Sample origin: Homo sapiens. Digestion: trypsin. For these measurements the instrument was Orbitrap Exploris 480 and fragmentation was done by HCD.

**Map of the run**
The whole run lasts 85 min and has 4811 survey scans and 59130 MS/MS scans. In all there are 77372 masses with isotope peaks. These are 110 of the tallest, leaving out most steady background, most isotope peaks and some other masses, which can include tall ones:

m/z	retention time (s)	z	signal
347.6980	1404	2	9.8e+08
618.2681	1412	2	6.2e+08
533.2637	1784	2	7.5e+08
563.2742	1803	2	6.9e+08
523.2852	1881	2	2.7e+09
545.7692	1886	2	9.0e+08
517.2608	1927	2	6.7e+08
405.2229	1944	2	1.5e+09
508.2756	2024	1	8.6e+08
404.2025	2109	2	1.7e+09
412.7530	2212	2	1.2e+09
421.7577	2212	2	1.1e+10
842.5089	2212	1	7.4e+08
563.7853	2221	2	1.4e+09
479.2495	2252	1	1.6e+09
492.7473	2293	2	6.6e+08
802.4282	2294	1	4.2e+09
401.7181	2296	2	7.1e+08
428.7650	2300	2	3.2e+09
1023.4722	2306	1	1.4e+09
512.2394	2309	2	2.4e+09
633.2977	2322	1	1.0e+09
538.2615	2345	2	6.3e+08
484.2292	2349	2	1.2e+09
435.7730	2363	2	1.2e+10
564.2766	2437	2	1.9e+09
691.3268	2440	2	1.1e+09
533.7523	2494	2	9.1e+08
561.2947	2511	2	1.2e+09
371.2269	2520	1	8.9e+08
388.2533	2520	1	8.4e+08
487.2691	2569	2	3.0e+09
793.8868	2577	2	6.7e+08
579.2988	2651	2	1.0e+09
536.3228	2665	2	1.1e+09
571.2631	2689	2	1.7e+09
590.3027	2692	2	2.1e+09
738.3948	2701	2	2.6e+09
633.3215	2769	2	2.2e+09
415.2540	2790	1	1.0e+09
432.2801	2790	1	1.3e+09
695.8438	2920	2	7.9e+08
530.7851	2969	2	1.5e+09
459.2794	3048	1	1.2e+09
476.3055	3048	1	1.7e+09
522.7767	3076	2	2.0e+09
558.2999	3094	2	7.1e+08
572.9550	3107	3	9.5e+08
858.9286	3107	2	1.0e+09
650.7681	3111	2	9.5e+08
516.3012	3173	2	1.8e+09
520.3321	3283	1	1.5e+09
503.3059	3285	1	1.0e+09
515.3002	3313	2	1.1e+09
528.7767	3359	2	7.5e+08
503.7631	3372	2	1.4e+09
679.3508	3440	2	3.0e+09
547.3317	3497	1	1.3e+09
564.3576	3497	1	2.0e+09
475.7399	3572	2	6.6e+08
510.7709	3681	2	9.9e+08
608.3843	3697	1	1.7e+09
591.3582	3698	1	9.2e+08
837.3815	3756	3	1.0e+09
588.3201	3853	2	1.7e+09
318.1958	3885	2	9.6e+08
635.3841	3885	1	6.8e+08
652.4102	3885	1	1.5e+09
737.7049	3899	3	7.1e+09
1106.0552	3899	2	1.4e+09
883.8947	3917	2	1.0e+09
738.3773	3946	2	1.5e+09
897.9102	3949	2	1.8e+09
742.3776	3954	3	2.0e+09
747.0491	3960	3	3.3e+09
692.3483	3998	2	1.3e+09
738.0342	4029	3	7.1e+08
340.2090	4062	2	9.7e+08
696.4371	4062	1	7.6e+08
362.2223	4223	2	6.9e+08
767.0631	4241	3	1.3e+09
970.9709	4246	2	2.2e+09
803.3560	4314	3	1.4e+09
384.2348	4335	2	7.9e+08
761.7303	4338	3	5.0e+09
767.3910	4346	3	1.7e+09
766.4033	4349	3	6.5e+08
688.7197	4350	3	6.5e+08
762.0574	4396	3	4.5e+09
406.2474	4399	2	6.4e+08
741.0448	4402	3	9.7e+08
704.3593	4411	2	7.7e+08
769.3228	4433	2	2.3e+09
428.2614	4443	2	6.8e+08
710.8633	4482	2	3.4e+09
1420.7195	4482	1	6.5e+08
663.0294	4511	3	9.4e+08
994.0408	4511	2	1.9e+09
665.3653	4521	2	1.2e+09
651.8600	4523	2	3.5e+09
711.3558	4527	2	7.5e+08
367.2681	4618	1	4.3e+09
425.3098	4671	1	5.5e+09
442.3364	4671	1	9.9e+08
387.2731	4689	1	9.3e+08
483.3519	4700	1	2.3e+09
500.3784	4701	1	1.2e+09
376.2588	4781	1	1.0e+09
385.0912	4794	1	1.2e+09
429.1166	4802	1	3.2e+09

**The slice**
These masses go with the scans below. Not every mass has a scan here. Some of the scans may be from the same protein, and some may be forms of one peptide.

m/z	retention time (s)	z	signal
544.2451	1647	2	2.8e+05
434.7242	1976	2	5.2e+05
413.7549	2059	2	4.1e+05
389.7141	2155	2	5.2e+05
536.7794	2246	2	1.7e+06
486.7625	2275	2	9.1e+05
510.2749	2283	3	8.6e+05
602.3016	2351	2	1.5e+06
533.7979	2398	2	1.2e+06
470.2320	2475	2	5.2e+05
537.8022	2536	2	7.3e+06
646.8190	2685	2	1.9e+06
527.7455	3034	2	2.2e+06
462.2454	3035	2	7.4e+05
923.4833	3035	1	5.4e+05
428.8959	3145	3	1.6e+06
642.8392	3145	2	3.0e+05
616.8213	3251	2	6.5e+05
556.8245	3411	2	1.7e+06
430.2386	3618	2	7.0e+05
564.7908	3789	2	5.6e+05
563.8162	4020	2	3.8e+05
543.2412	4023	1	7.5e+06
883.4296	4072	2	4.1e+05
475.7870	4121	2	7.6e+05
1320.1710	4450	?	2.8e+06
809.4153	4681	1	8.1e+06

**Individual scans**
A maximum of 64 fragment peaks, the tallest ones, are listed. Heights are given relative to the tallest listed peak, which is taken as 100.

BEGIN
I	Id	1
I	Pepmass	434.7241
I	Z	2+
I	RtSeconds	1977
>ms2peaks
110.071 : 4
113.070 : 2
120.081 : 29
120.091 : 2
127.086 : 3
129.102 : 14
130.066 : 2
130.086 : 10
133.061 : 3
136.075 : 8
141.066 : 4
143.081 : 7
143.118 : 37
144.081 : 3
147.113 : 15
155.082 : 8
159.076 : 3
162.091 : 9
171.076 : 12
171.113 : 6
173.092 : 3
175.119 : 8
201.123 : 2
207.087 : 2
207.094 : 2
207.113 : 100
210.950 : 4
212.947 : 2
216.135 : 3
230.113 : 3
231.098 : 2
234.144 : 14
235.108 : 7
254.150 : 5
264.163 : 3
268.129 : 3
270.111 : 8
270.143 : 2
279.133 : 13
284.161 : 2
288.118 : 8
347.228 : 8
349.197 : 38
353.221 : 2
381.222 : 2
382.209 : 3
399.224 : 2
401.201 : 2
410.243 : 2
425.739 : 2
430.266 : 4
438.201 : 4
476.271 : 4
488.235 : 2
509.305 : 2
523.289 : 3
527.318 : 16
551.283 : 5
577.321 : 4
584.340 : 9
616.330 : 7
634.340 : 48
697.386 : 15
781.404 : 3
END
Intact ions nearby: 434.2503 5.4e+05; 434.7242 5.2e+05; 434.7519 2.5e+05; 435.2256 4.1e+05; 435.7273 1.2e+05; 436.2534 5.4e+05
Call: SFGTELSK (confidence 99%)
Annotated peaks:
147.113,y1
234.144,y2
347.228,y3
476.271,y4
577.321,y5
634.340,y6
781.404,y7
235.108,b2
129.102,y1-H2O
130.086,y1-NH3
216.135,y2-H2O
616.330,y6-H2O
207.113,a2
141.066,internal GT-H2O
159.076,internal GT
201.123,internal LS
231.098,internal TE
288.118,internal GTE
401.201,internal GTEL
120.081,imm F

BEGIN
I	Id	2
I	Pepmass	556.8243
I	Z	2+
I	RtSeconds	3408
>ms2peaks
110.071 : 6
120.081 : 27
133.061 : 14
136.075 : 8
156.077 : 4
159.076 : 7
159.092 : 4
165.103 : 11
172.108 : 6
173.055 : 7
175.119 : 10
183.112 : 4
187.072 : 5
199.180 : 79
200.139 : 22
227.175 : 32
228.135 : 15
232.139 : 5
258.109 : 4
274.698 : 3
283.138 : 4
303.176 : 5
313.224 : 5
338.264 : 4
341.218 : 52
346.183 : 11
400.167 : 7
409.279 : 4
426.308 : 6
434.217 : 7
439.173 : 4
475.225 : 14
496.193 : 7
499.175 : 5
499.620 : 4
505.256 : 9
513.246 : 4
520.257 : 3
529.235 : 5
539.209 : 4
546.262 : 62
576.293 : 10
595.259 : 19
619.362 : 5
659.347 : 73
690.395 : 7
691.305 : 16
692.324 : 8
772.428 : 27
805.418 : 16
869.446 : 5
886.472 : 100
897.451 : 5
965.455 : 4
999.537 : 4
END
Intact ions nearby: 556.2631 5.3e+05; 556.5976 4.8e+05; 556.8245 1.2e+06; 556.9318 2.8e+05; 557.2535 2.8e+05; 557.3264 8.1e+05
Call: LINLLAENGR (confidence 99%)
Annotated peaks:
175.119,y1
232.139,y2
346.183,y3
475.225,y4
546.262,y5
659.347,y6
772.428,y7
886.472,y8
227.175,b2
341.218,b3
529.235,y5-NH3
869.446,y8-NH3
199.180,a2
313.224,a3
200.139,internal IN-CO
228.135,internal IN

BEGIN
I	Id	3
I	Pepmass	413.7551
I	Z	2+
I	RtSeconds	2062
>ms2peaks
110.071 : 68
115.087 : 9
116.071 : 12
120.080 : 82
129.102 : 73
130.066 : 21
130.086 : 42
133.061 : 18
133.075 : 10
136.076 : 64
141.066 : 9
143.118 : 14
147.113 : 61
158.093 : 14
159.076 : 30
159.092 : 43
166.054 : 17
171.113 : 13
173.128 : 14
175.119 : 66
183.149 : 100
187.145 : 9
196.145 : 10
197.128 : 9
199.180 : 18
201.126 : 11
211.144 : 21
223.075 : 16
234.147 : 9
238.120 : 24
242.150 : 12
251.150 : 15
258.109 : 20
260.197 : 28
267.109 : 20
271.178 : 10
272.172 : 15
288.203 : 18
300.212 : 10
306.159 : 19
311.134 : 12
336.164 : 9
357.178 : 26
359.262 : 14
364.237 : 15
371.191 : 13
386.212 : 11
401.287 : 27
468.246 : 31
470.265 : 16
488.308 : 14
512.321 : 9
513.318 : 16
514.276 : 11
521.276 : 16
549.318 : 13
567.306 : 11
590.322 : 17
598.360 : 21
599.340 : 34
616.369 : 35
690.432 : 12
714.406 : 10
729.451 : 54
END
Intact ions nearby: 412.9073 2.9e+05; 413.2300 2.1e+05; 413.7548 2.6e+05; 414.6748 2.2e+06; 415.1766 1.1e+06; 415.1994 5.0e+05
Call: PIQEVLK (confidence 99%)
Annotated peaks:
147.113,y1
260.197,y2
359.262,y3
488.308,y4
616.369,y5
729.451,y6
211.144,b2
468.246,b4
129.102,y1-H2O
130.086,y1-NH3
598.360,y5-H2O
599.340,y5-NH3
183.149,a2
357.178,internal QEV
371.191,internal IQE
470.265,internal IQEV

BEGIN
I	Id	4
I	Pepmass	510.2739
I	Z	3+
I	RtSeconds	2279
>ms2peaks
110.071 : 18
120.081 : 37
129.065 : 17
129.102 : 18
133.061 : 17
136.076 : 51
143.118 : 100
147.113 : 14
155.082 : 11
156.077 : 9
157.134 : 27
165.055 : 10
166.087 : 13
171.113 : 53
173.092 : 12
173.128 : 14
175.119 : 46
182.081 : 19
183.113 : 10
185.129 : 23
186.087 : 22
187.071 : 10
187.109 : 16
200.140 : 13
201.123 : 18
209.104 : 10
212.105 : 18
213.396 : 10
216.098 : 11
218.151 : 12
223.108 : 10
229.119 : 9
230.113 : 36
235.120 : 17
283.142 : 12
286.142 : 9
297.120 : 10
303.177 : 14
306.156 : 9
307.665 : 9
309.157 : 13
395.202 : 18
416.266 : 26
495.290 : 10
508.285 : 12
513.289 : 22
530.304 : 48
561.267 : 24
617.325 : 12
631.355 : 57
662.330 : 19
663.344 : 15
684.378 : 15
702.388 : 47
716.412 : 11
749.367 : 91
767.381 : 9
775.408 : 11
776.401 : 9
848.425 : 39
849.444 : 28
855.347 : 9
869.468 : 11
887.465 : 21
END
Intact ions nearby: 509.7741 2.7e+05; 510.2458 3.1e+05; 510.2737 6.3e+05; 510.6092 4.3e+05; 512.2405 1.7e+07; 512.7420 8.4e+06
Call: LATQVEGQATNLQR (confidence 99%)
Annotated peaks:
175.119,y1
303.177,y2
416.266,y3
530.304,y4
631.355,y5
702.388,y6
887.465,y8
185.129,b2
307.665,y5-NH3++
684.378,y6-H2O
869.468,y8-H2O
495.290,b5-H2O
157.134,a2

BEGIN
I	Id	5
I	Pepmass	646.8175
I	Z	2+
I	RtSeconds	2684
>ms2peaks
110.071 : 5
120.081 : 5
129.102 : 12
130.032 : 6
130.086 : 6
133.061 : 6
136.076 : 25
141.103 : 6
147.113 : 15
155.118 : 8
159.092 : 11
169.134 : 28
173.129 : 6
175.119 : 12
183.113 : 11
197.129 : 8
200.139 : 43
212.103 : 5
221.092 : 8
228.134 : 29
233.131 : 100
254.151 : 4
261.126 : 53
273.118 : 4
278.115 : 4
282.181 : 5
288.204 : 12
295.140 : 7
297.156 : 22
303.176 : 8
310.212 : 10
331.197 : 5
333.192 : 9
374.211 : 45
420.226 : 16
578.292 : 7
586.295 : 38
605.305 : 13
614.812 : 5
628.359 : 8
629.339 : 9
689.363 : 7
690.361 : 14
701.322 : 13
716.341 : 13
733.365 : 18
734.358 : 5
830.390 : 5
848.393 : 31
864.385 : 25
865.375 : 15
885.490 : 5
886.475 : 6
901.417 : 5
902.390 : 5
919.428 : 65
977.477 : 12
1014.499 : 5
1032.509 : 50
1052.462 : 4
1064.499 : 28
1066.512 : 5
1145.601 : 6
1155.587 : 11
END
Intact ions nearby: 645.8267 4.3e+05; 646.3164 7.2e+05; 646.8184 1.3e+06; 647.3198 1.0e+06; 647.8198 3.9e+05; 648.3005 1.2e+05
Call: M(+15.99)LLADQGQSWK (confidence 99%)
Annotated peaks:
147.113,y1
333.192,y2
420.226,y3
605.305,y5
733.365,y6
848.393,y7
919.428,y8
1032.509,y9
1145.601,y10
261.126,b2
374.211,b3
129.102,y1-H2O
130.086,y1-NH3
716.341,y6-NH3
830.390,y7-H2O
901.417,y8-H2O
902.390,y8-NH3
1014.499,y9-H2O
197.129,b2-CH4SO
310.212,b3-CH4SO
233.131,a2
273.118,internal GQS
159.092,imm W

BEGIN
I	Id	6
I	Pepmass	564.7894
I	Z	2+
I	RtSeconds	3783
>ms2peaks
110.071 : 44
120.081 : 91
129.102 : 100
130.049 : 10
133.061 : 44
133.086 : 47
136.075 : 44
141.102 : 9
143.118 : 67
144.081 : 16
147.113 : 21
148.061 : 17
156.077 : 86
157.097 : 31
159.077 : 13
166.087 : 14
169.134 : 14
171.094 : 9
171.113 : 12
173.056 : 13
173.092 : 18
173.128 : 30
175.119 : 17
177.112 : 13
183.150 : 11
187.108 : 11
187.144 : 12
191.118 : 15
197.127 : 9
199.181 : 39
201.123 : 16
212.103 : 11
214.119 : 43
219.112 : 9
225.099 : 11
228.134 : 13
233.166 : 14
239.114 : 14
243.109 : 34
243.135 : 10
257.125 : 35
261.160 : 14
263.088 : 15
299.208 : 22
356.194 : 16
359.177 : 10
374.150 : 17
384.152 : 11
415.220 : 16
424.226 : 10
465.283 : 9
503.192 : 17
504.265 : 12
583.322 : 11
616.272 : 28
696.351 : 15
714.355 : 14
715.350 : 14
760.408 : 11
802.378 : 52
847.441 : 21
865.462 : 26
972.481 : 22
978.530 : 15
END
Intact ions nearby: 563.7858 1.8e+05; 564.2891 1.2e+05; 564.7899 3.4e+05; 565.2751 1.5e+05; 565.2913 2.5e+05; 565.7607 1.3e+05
Call: GVGISVLEMSH (confidence 99%)
Annotated peaks:
156.077,y1
243.109,y2
374.150,y3
503.192,y4
616.272,y5
715.350,y6
802.378,y7
972.481,y9
157.097,b2
214.119,b3
225.099,y2-H2O
129.102,a2
110.071,imm H

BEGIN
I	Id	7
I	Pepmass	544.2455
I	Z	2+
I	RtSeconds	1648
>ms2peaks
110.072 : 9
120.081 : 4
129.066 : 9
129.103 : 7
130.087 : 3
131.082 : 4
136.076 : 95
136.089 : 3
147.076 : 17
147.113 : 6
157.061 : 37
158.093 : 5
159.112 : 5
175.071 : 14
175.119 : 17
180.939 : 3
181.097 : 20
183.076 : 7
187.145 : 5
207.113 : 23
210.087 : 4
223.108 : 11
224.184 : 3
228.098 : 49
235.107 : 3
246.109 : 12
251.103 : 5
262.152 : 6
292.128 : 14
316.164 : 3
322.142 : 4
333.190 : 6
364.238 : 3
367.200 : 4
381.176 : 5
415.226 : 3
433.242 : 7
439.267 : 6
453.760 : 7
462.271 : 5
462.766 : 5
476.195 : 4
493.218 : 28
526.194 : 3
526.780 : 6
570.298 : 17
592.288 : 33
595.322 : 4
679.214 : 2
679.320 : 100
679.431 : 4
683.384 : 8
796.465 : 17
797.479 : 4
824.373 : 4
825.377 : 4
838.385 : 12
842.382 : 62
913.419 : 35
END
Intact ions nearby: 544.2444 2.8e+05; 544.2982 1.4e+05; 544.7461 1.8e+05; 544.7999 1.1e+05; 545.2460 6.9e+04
Call: SSAYSVC(+57.02)ASR (confidence 99%)
Annotated peaks:
175.119,y1
262.152,y2
333.190,y3
493.218,y4
592.288,y5
679.320,y6
842.382,y7
913.419,y8
175.071,b2
246.109,b3
158.093,y1-NH3
316.164,y3-NH3
476.195,y4-NH3
824.373,y7-H2O
157.061,b2-H2O
228.098,b3-H2O
147.076,a2
207.113,internal AY-CO
223.108,internal YS-CO
235.107,internal AY
251.103,internal YS
322.142,internal SAY
136.076,imm Y

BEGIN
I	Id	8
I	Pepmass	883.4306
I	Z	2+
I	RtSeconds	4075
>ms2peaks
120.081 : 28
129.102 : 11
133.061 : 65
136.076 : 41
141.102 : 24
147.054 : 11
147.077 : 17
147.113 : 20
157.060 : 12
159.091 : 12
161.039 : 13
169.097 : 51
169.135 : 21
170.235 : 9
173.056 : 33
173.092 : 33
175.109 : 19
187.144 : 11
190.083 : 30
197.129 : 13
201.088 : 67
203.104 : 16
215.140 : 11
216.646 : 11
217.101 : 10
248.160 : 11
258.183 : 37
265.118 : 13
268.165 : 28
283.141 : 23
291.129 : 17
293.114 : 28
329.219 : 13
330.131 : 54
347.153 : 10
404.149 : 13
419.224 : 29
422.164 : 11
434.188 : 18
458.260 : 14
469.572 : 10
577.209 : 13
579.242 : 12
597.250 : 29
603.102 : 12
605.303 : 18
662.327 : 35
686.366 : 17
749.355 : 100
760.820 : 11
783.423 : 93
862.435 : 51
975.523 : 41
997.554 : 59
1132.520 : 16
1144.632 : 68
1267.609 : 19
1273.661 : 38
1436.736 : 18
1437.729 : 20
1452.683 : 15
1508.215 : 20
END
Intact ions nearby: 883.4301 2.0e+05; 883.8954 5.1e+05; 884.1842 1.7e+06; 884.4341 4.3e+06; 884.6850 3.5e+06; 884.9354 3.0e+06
Call: no reliable match

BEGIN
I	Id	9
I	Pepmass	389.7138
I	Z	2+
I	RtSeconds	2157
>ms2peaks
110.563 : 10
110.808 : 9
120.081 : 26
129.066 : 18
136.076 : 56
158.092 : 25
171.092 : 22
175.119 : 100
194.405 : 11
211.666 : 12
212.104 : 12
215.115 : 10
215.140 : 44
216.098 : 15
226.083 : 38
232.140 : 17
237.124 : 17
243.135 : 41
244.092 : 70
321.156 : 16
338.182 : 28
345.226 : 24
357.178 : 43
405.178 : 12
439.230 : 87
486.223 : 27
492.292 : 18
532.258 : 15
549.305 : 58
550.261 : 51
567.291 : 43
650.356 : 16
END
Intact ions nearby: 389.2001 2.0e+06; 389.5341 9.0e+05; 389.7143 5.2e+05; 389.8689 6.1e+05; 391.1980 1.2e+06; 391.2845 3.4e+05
Call: GATGFLGR (confidence 99%)
Annotated peaks:
175.119,y1
232.140,y2
345.226,y3
492.292,y4
549.305,y5
650.356,y6
129.066,b2
158.092,y1-NH3
215.115,y2-NH3
212.104,b3-H2O
120.081,imm F

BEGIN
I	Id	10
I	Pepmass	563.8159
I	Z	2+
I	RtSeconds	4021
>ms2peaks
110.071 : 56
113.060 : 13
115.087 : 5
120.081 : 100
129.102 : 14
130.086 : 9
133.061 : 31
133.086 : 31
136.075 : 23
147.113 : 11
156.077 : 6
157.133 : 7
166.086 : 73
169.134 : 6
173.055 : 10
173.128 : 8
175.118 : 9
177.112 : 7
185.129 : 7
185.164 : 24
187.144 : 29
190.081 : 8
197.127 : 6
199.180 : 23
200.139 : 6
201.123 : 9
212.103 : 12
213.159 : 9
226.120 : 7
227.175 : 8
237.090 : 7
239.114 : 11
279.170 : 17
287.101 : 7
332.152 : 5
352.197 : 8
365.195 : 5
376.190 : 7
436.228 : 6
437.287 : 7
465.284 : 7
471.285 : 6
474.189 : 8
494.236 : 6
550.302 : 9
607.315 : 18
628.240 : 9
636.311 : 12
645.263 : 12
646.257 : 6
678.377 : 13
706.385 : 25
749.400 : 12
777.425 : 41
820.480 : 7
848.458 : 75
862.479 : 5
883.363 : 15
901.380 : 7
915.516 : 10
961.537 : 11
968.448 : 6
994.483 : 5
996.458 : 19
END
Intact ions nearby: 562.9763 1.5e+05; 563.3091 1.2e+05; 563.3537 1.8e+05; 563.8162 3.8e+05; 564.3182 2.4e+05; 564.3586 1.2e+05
Call: VLAEHGVAALF (confidence 99%)
Annotated peaks:
166.086,y1
279.170,y2
213.159,b2
550.302,b5
607.315,b6
706.385,b7
777.425,b8
848.458,b9
961.537,b10
185.164,a2
157.133,internal LA-CO
185.129,internal LA
110.071,imm H
120.081,imm F

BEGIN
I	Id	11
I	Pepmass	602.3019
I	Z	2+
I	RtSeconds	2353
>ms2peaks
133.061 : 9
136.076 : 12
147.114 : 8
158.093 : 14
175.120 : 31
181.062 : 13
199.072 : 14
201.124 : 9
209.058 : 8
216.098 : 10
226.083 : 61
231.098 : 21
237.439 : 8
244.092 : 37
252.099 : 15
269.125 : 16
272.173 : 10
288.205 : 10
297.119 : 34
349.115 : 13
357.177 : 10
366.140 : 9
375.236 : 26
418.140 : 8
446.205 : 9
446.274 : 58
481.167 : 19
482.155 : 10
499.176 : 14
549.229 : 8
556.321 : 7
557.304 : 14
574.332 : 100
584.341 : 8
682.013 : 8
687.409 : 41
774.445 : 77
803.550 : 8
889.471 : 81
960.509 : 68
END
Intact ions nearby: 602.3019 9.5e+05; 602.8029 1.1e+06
Call: ENADSLQASLR (confidence 99%)
Annotated peaks:
175.120,y1
288.205,y2
375.236,y3
446.274,y4
574.332,y5
687.409,y6
774.445,y7
889.471,y8
960.509,y9
244.092,b2
158.093,y1-NH3
556.321,y5-H2O
557.304,y5-NH3
226.083,b2-H2O
297.119,b3-H2O
499.176,b5-H2O
216.098,a2
201.124,internal SL

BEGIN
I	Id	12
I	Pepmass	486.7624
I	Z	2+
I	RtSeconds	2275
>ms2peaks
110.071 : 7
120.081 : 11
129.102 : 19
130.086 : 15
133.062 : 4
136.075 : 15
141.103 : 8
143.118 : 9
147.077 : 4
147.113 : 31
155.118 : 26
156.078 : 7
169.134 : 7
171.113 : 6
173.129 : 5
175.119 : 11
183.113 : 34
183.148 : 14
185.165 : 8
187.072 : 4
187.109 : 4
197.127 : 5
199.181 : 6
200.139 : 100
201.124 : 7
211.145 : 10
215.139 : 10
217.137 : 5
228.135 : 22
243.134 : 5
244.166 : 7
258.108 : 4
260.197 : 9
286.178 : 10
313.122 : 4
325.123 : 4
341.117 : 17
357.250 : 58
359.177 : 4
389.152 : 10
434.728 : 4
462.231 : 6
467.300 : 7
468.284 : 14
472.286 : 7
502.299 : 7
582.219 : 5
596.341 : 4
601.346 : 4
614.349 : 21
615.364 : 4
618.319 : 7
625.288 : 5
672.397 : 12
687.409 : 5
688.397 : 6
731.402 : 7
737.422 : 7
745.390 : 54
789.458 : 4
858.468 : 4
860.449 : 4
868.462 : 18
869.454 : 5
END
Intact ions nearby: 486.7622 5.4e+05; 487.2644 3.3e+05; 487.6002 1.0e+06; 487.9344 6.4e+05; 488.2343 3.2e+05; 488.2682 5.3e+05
Call: NLMEQPIK (confidence 99%)
Annotated peaks:
147.113,y1
260.197,y2
357.250,y3
614.349,y5
745.390,y6
858.468,y7
228.135,b2
359.177,b3
129.102,y1-H2O
130.086,y1-NH3
467.300,y4-H2O
468.284,y4-NH3
596.341,y5-H2O
200.139,a2
183.148,internal PI-CO
211.145,internal PI
258.108,internal EQ
389.152,internal MEQ

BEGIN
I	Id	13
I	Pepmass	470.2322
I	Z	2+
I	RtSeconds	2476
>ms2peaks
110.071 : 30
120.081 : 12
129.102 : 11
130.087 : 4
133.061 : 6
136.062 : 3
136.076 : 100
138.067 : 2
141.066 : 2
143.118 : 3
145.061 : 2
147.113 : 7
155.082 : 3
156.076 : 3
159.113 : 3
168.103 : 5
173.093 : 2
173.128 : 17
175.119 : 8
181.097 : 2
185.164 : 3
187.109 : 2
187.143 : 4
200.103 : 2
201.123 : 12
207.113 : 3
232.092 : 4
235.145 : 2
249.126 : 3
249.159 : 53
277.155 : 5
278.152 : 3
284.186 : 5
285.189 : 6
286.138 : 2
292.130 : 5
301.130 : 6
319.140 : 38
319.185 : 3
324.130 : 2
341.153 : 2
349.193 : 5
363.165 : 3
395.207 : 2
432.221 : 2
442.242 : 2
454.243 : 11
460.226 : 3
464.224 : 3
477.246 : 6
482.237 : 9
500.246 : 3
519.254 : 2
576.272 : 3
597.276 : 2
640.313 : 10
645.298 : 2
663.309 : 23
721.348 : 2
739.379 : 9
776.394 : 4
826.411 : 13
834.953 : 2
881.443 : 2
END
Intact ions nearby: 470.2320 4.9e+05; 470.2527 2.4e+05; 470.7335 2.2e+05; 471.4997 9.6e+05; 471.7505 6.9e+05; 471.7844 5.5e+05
Call: YISGSIHY (confidence 99%)
Annotated peaks:
319.140,y2
432.221,y3
519.254,y4
576.272,y5
663.309,y6
776.394,y7
277.155,b2
301.130,y2-H2O
645.298,y6-H2O
249.159,a2
145.061,internal SG
173.128,internal IS-CO
201.123,internal IS
232.092,internal SGS
110.071,imm H
136.076,imm Y

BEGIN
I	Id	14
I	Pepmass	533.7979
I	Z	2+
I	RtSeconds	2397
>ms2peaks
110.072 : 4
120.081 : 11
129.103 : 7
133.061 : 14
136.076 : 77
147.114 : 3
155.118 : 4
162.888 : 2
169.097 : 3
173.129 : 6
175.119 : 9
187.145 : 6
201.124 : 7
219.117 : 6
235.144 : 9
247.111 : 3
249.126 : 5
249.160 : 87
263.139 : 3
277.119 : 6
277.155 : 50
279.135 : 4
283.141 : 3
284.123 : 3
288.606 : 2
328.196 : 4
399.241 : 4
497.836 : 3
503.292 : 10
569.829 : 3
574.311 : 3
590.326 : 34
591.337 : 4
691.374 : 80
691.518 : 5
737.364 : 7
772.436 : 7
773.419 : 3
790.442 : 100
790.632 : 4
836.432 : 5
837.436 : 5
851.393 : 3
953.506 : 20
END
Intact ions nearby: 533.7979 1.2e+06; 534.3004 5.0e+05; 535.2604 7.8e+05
Call: LYVTSSAGIR (confidence 99%)
Annotated peaks:
175.119,y1
503.292,y5
590.326,y6
691.374,y7
790.442,y8
953.506,y9
277.155,b2
328.196,y3-NH3
772.436,y8-H2O
773.419,y8-NH3
249.160,a2
173.129,internal VT-CO
201.124,internal VT
235.144,internal YV-CO
263.139,internal YV
136.076,imm Y

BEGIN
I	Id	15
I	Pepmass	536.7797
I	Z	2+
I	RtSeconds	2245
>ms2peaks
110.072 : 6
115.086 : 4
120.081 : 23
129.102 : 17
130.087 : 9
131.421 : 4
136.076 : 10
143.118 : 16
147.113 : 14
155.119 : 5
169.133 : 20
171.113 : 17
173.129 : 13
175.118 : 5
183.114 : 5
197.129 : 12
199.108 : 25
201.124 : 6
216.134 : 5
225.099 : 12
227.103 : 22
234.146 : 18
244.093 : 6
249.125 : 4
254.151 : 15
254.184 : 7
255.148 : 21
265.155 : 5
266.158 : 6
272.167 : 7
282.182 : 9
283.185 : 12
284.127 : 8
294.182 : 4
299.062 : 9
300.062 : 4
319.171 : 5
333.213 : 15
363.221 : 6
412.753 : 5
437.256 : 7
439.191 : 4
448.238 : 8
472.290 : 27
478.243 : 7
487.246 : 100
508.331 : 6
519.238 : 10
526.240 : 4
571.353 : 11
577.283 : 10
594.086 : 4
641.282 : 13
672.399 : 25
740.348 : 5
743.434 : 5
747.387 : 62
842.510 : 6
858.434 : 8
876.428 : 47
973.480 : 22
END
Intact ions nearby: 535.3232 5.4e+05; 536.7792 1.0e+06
Call: VPEGLEDVSK (confidence 99%)
Annotated peaks:
147.113,y1
234.146,y2
333.213,y3
448.238,y4
577.283,y5
747.387,y7
876.428,y8
973.480,y9
487.246,y9++
197.129,b2
740.348,b7
129.102,y1-H2O
130.087,y1-NH3
216.134,y2-H2O
858.434,y8-H2O
478.243,y9-H2O++
169.133,a2
143.118,internal GL-CO
171.113,internal GL
199.108,internal PE-CO
227.103,internal PE
284.127,internal PEG
641.282,internal PEGLED

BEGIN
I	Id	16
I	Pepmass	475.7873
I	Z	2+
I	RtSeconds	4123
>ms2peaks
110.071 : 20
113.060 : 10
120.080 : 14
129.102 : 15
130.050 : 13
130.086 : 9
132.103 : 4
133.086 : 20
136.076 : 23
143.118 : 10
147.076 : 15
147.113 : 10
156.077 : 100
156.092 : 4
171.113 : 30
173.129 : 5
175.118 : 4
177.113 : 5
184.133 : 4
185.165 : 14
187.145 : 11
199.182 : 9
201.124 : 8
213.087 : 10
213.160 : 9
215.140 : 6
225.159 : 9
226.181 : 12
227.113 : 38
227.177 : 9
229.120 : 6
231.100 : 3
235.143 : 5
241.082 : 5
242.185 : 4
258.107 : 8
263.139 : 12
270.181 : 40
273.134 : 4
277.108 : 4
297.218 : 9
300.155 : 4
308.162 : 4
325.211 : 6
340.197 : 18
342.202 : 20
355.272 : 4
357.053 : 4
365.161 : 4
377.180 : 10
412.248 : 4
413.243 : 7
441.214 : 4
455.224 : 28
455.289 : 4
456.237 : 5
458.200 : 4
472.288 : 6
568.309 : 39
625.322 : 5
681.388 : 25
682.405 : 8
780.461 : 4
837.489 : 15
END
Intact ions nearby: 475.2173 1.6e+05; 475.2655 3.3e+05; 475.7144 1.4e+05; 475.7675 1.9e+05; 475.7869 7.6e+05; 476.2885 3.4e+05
Call: LGVLIDLAH (confidence 99%)
Annotated peaks:
156.077,y1
227.113,y2
340.197,y3
455.224,y4
568.309,y5
681.388,y6
780.461,y7
837.489,y8
171.113,b2
270.181,b3
143.118,a2
242.185,a3
185.165,internal VL-CO
199.182,internal LI-CO
201.124,internal ID-CO
213.160,internal VL
227.177,internal LI
229.120,internal ID
300.155,internal DLA
342.202,internal LID
413.243,internal IDLA
455.289,internal LIDL
110.071,imm H

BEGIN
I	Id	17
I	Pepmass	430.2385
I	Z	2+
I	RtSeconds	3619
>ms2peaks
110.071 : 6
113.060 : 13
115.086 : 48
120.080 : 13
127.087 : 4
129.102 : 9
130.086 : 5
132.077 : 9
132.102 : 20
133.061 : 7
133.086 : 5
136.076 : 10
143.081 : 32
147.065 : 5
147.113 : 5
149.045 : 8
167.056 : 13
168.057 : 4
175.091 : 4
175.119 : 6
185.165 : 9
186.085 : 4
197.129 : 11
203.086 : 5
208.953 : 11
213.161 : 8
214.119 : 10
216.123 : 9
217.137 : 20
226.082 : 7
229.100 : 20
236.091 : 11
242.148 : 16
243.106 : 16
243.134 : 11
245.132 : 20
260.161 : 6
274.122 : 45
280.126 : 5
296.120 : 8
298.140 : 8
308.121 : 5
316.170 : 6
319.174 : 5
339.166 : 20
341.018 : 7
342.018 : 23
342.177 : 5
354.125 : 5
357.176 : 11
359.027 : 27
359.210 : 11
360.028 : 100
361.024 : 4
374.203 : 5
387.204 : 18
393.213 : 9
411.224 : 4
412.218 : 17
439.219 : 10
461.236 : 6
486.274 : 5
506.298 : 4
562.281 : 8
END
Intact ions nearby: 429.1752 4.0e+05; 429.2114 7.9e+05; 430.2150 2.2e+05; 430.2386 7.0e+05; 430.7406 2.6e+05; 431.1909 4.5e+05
Call: AAMIVNQL (confidence 99%)
Annotated peaks:
132.102,y1
260.161,y2
374.203,y3
143.081,b2
274.122,b3
387.204,b4
486.274,b5
242.148,y2-H2O
243.134,y2-NH3
357.176,y3-NH3
115.086,a2
359.210,a4
316.170,internal AMI
342.177,internal VNQ

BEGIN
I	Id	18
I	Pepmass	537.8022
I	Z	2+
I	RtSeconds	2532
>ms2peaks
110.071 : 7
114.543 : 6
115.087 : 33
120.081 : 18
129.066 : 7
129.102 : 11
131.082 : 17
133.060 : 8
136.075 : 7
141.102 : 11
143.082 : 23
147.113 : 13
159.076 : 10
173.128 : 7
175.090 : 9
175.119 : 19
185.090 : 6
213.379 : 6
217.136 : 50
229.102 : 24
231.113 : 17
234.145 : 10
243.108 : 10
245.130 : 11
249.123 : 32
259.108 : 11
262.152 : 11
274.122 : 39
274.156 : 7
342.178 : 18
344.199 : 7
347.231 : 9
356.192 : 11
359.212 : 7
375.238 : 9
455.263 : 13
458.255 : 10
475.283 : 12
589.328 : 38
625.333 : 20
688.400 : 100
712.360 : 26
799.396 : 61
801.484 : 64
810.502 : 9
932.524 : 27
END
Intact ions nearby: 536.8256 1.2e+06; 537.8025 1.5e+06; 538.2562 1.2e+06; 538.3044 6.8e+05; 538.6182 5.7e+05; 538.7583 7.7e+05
Compared with scan 17, the neutral mass is about 215.13 Da heavier. Shared peaks include that scan's b2 and b3. Moved by the same mass: that scan's y1 to 347.231 (y3 here), y2 to 475.283 (y4 here), y3 to 589.328 (y5 here).
Call: AAMIVNQLSK (confidence 99%)
Annotated peaks:
147.113,y1
234.145,y2
347.231,y3
475.283,y4
589.328,y5
688.400,y6
801.484,y7
932.524,y8
143.082,b2
274.122,b3
129.102,y1-H2O
458.255,y4-NH3
115.087,a2
217.136,internal MI-CO
243.108,internal NQ
245.130,internal MI
342.178,internal VNQ
344.199,internal MIV
356.192,internal NQL
455.263,internal IVNQ

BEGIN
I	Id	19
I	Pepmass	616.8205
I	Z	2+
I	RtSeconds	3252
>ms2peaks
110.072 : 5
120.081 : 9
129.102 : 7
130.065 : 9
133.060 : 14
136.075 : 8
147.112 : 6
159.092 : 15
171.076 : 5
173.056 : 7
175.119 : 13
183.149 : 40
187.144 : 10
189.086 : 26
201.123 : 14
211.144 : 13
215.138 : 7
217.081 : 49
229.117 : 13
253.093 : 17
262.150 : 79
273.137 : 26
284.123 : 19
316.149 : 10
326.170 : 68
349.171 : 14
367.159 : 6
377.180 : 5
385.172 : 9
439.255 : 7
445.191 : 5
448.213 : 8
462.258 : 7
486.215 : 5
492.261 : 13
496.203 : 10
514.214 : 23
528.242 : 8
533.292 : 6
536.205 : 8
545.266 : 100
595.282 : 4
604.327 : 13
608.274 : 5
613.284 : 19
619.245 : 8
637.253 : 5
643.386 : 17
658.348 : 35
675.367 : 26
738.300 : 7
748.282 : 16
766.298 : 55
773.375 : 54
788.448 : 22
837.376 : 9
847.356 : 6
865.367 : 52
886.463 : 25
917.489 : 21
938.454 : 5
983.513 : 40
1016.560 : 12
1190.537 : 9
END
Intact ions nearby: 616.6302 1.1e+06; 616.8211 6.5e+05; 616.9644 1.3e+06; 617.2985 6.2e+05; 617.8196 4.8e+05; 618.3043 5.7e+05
Call: SEVELAAALSDK (confidence 99%)
Annotated peaks:
147.112,y1
349.171,y3
462.258,y4
533.292,y5
604.327,y6
675.367,y7
788.448,y8
917.489,y9
1016.560,y10
217.081,b2
316.149,b3
445.191,b4
129.102,y1-H2O
189.086,a2
Likely co-fragmented peptide: DHPGETEVPLDLPADSR/3 at m/z 616.63, with y1 175.119, b2 253.093, y2 262.150, y4 448.213, b5 536.205, y5 545.266, b6 637.253, y6 658.348, b7 766.298, y7 773.375, b8 865.367, y8 886.463, y9 983.513

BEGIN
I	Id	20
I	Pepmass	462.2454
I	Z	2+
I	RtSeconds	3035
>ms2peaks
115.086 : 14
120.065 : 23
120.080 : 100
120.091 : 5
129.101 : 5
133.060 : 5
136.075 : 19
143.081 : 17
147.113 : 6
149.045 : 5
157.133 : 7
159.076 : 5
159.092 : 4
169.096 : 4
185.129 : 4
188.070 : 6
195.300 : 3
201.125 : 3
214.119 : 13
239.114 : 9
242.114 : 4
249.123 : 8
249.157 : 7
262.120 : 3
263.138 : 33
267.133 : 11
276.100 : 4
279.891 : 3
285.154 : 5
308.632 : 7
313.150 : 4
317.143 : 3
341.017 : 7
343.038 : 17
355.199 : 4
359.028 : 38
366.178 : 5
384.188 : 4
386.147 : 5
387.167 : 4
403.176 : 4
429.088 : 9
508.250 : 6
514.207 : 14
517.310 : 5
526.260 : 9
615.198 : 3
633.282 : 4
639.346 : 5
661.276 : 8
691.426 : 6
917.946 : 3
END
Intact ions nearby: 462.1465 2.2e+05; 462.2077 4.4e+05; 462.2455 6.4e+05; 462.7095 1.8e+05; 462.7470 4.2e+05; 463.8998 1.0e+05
Call: AAAATGTIFT (confidence 99%)
Annotated peaks:
120.065,y1
267.133,y2
143.081,b2
214.119,b3
285.154,b4
249.123,y2-H2O
526.260,b7-H2O
115.086,a2
159.076,internal TG
120.080,imm F

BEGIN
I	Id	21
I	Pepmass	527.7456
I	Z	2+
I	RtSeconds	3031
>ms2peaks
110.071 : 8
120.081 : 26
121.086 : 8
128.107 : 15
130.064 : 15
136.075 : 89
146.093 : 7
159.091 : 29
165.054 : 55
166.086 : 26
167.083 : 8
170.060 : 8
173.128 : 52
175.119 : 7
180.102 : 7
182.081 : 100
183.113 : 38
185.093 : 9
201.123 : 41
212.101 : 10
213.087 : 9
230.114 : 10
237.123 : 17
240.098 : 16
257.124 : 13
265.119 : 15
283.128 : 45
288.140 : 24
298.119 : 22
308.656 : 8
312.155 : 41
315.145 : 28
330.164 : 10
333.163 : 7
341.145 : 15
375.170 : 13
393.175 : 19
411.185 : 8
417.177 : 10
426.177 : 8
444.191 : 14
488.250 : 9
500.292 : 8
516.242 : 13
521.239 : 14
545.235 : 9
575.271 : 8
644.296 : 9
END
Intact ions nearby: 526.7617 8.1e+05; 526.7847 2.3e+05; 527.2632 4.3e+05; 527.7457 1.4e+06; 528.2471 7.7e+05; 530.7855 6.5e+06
Call: VTEWQQTY (confidence 99%)
Annotated peaks:
182.081,y1
283.128,y2
411.185,y3
201.123,b2
330.164,b3
516.242,b4
644.296,b5
265.119,y2-H2O
393.175,y3-H2O
521.239,y4-H2O
183.113,b2-H2O
312.155,b3-H2O
173.128,a2
488.250,a4
212.101,internal QT-H2O
230.114,internal QT
257.124,internal QQ
315.145,internal WQ
417.177,internal TEW
545.235,internal TEWQ
136.075,imm Y
159.091,imm W

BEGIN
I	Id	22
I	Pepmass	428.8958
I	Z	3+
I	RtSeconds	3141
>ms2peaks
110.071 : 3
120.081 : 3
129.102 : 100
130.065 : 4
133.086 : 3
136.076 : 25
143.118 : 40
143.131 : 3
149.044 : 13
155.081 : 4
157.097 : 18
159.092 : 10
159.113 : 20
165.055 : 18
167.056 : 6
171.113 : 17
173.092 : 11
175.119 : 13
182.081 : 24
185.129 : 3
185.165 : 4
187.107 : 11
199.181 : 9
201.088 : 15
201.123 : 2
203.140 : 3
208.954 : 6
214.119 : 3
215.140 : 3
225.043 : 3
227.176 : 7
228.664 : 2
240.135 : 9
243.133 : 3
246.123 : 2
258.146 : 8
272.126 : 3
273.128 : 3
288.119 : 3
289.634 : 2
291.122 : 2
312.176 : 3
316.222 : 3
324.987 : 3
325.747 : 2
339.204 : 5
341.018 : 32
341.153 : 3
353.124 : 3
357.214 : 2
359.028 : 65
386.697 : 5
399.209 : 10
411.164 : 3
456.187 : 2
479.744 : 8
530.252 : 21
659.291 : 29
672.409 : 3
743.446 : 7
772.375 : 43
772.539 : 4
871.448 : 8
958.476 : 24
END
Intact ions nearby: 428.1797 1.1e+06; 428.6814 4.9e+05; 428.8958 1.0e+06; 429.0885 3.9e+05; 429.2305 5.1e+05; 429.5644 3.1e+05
Relative to scan 6, this peptide measures about 156.10 Da heavier. Recurring here: scan 6's b2 and b3. Moved by the same mass: that scan's y1 to 312.176 (y2 here), y2 to 399.209 (y3 here), y3 to 530.252 (y4 here), y4 to 659.291 (y5 here), y5 to 772.375 (y6 here).
Call: GVGISVLEMSHR (confidence 99%)
Annotated peaks:
175.119,y1
312.176,y2
399.209,y3
530.252,y4
659.291,y5
772.375,y6
386.697,y6++
871.448,y7
958.476,y8
479.744,y8++
157.097,b2
214.119,b3
129.102,a2
240.135,internal GIS-H2O
258.146,internal GIS
357.214,internal VGIS
110.071,imm H

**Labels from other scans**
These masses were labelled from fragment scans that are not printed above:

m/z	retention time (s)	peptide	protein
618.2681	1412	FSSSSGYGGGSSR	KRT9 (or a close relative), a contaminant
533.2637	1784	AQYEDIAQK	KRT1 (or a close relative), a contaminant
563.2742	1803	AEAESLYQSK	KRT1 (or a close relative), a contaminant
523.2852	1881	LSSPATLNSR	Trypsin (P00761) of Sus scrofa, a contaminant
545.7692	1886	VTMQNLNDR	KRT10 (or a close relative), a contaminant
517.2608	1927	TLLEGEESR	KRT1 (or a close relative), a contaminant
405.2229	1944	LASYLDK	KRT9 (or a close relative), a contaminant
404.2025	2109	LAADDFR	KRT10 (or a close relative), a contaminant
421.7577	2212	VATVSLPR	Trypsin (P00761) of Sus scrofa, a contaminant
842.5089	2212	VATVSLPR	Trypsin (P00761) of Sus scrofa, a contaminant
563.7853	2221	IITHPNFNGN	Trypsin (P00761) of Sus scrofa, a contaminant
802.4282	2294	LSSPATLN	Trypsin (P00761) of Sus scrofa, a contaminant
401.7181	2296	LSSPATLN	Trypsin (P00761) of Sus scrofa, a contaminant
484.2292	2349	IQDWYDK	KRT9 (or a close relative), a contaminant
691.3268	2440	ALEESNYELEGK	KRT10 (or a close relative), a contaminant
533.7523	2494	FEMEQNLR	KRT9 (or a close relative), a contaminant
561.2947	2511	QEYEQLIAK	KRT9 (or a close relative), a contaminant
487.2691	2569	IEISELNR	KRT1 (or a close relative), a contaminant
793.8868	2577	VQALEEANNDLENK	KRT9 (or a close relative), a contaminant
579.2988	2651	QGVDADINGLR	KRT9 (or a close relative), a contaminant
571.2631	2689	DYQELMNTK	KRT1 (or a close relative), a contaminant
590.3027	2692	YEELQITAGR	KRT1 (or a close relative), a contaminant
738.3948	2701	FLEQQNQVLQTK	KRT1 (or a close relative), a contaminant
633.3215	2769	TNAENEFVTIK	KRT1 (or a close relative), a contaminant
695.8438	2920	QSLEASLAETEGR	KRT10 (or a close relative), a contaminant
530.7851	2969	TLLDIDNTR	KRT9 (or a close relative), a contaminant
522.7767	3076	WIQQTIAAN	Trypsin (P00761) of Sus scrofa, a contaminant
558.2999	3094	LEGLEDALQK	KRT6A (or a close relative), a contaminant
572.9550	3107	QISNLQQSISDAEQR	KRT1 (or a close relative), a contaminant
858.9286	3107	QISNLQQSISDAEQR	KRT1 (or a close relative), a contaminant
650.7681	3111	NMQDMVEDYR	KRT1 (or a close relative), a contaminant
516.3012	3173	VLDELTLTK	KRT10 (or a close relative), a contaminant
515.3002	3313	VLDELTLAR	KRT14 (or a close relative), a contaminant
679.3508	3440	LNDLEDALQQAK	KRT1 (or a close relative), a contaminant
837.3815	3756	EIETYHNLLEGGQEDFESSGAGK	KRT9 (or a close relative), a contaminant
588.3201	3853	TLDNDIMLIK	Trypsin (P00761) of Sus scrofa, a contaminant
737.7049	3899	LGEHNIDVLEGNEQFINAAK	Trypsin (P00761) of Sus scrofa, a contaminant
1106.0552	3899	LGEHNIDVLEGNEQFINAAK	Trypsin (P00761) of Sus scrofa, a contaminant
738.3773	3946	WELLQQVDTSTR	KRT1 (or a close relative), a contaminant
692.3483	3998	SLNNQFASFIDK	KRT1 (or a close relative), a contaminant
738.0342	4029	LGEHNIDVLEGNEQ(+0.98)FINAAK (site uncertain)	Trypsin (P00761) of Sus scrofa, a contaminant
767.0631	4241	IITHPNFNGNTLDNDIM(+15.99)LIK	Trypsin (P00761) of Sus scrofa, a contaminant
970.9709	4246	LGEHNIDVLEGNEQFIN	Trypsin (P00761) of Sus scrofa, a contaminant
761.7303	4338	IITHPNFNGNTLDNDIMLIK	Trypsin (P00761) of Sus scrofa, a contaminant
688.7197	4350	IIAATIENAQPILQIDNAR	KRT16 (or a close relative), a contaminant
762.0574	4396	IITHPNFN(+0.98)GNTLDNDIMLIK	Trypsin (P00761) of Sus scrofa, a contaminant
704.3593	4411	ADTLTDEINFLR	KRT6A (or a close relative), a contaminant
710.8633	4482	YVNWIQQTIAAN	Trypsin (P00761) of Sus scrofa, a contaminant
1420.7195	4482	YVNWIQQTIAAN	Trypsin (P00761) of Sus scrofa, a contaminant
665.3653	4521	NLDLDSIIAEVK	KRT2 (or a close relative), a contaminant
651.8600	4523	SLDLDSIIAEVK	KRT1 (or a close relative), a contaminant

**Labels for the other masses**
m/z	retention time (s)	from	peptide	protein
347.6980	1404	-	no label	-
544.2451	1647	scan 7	SSAYSVC(+57.02)ASR	DPEP1
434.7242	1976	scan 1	SFGTELSK	ATP6V0D1 (or a close relative)
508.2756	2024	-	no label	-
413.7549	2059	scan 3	PIQEVLK	ADH1B (or a close relative)
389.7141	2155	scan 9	GATGFLGR	NDUFA9
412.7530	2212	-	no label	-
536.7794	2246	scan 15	VPEGLEDVSK	DPEP1
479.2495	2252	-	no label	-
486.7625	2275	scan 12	NLMEQPIK	JUP
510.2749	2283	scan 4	LATQVEGQATNLQR	JUP
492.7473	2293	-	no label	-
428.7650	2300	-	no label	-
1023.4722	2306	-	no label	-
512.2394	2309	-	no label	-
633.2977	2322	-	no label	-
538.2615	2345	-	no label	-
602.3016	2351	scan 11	ENADSLQASLR	APOA4
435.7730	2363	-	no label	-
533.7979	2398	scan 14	LYVTSSAGIR	DPEP1
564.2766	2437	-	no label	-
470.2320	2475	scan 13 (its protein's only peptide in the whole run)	YISGSIHY	GLB1 (rests on one peptide)
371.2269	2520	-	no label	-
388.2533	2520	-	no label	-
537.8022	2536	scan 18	AAMIVNQLSK	JUP
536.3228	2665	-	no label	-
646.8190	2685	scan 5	M(+15.99)LLADQGQSWK	GSTP1
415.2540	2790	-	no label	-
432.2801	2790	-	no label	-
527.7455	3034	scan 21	VTEWQQTY	JUP
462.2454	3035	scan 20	AAAATGTIFT	SERPINA5
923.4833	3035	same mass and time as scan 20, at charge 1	AAAATGTIFT	SERPINA5
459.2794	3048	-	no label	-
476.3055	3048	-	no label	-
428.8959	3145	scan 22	GVGISVLEMSHR	PSAT1
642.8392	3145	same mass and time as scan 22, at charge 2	GVGISVLEMSHR	PSAT1
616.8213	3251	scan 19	SEVELAAALSDK	LMNB2
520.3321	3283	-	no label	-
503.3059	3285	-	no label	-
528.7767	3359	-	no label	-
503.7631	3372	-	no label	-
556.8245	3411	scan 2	LINLLAENGR	ATP5PO
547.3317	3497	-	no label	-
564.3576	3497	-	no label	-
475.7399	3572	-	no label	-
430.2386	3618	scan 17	AAMIVNQL	JUP
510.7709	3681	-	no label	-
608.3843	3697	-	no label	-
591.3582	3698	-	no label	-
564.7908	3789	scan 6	GVGISVLEMSH	PSAT1
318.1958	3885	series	probably an ethoxylated polymer, one of a series with steps of C2H4O	-
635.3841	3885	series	probably an ethoxylated polymer, one of a series with steps of C2H4O	-
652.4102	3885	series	probably an ethoxylated polymer, one of a series with steps of C2H4O	-
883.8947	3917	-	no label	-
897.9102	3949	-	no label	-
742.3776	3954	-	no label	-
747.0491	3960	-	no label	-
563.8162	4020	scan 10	VLAEHGVAALF	ACSS3
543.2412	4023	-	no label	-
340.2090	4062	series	probably an ethoxylated polymer, one of a series with steps of C2H4O	-
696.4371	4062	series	probably an ethoxylated polymer, one of a series with steps of C2H4O	-
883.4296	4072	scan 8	no label	-
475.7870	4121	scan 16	LGVLIDLAH	DPEP1
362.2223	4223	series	probably an ethoxylated polymer, one of a series with steps of C2H4O	-
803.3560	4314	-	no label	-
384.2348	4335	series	probably an ethoxylated polymer, one of a series with steps of C2H4O	-
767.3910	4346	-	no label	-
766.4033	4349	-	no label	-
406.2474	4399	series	probably an ethoxylated polymer, one of a series with steps of C2H4O	-
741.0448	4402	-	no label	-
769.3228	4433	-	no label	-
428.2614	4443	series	probably an ethoxylated polymer, one of a series with steps of C2H4O	-
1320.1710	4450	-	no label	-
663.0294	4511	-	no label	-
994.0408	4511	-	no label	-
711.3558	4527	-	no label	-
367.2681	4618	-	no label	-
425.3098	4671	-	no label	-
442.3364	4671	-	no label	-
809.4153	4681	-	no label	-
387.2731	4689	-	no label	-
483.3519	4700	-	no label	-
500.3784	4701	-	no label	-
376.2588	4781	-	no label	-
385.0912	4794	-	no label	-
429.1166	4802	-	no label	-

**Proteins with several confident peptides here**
- Scans 4, 12, 17, 18 and 21: 5 peptides of Junction plakoglobin (JUP, P14923). These scans cover residues 5-20, 102-115 and 162-171 of its 745 residues.
- Scans 6 and 22: 2 peptides of Phosphoserine aminotransferase (PSAT1, Q9Y617). These scans cover residues 34-45 of its 370 residues.
- Scans 7, 14, 15 and 16: 4 peptides of Dipeptidase 1 (DPEP1, P16444). These scans cover residues 117-126, 206-214, 236-245 and 311-320 of its 411 residues.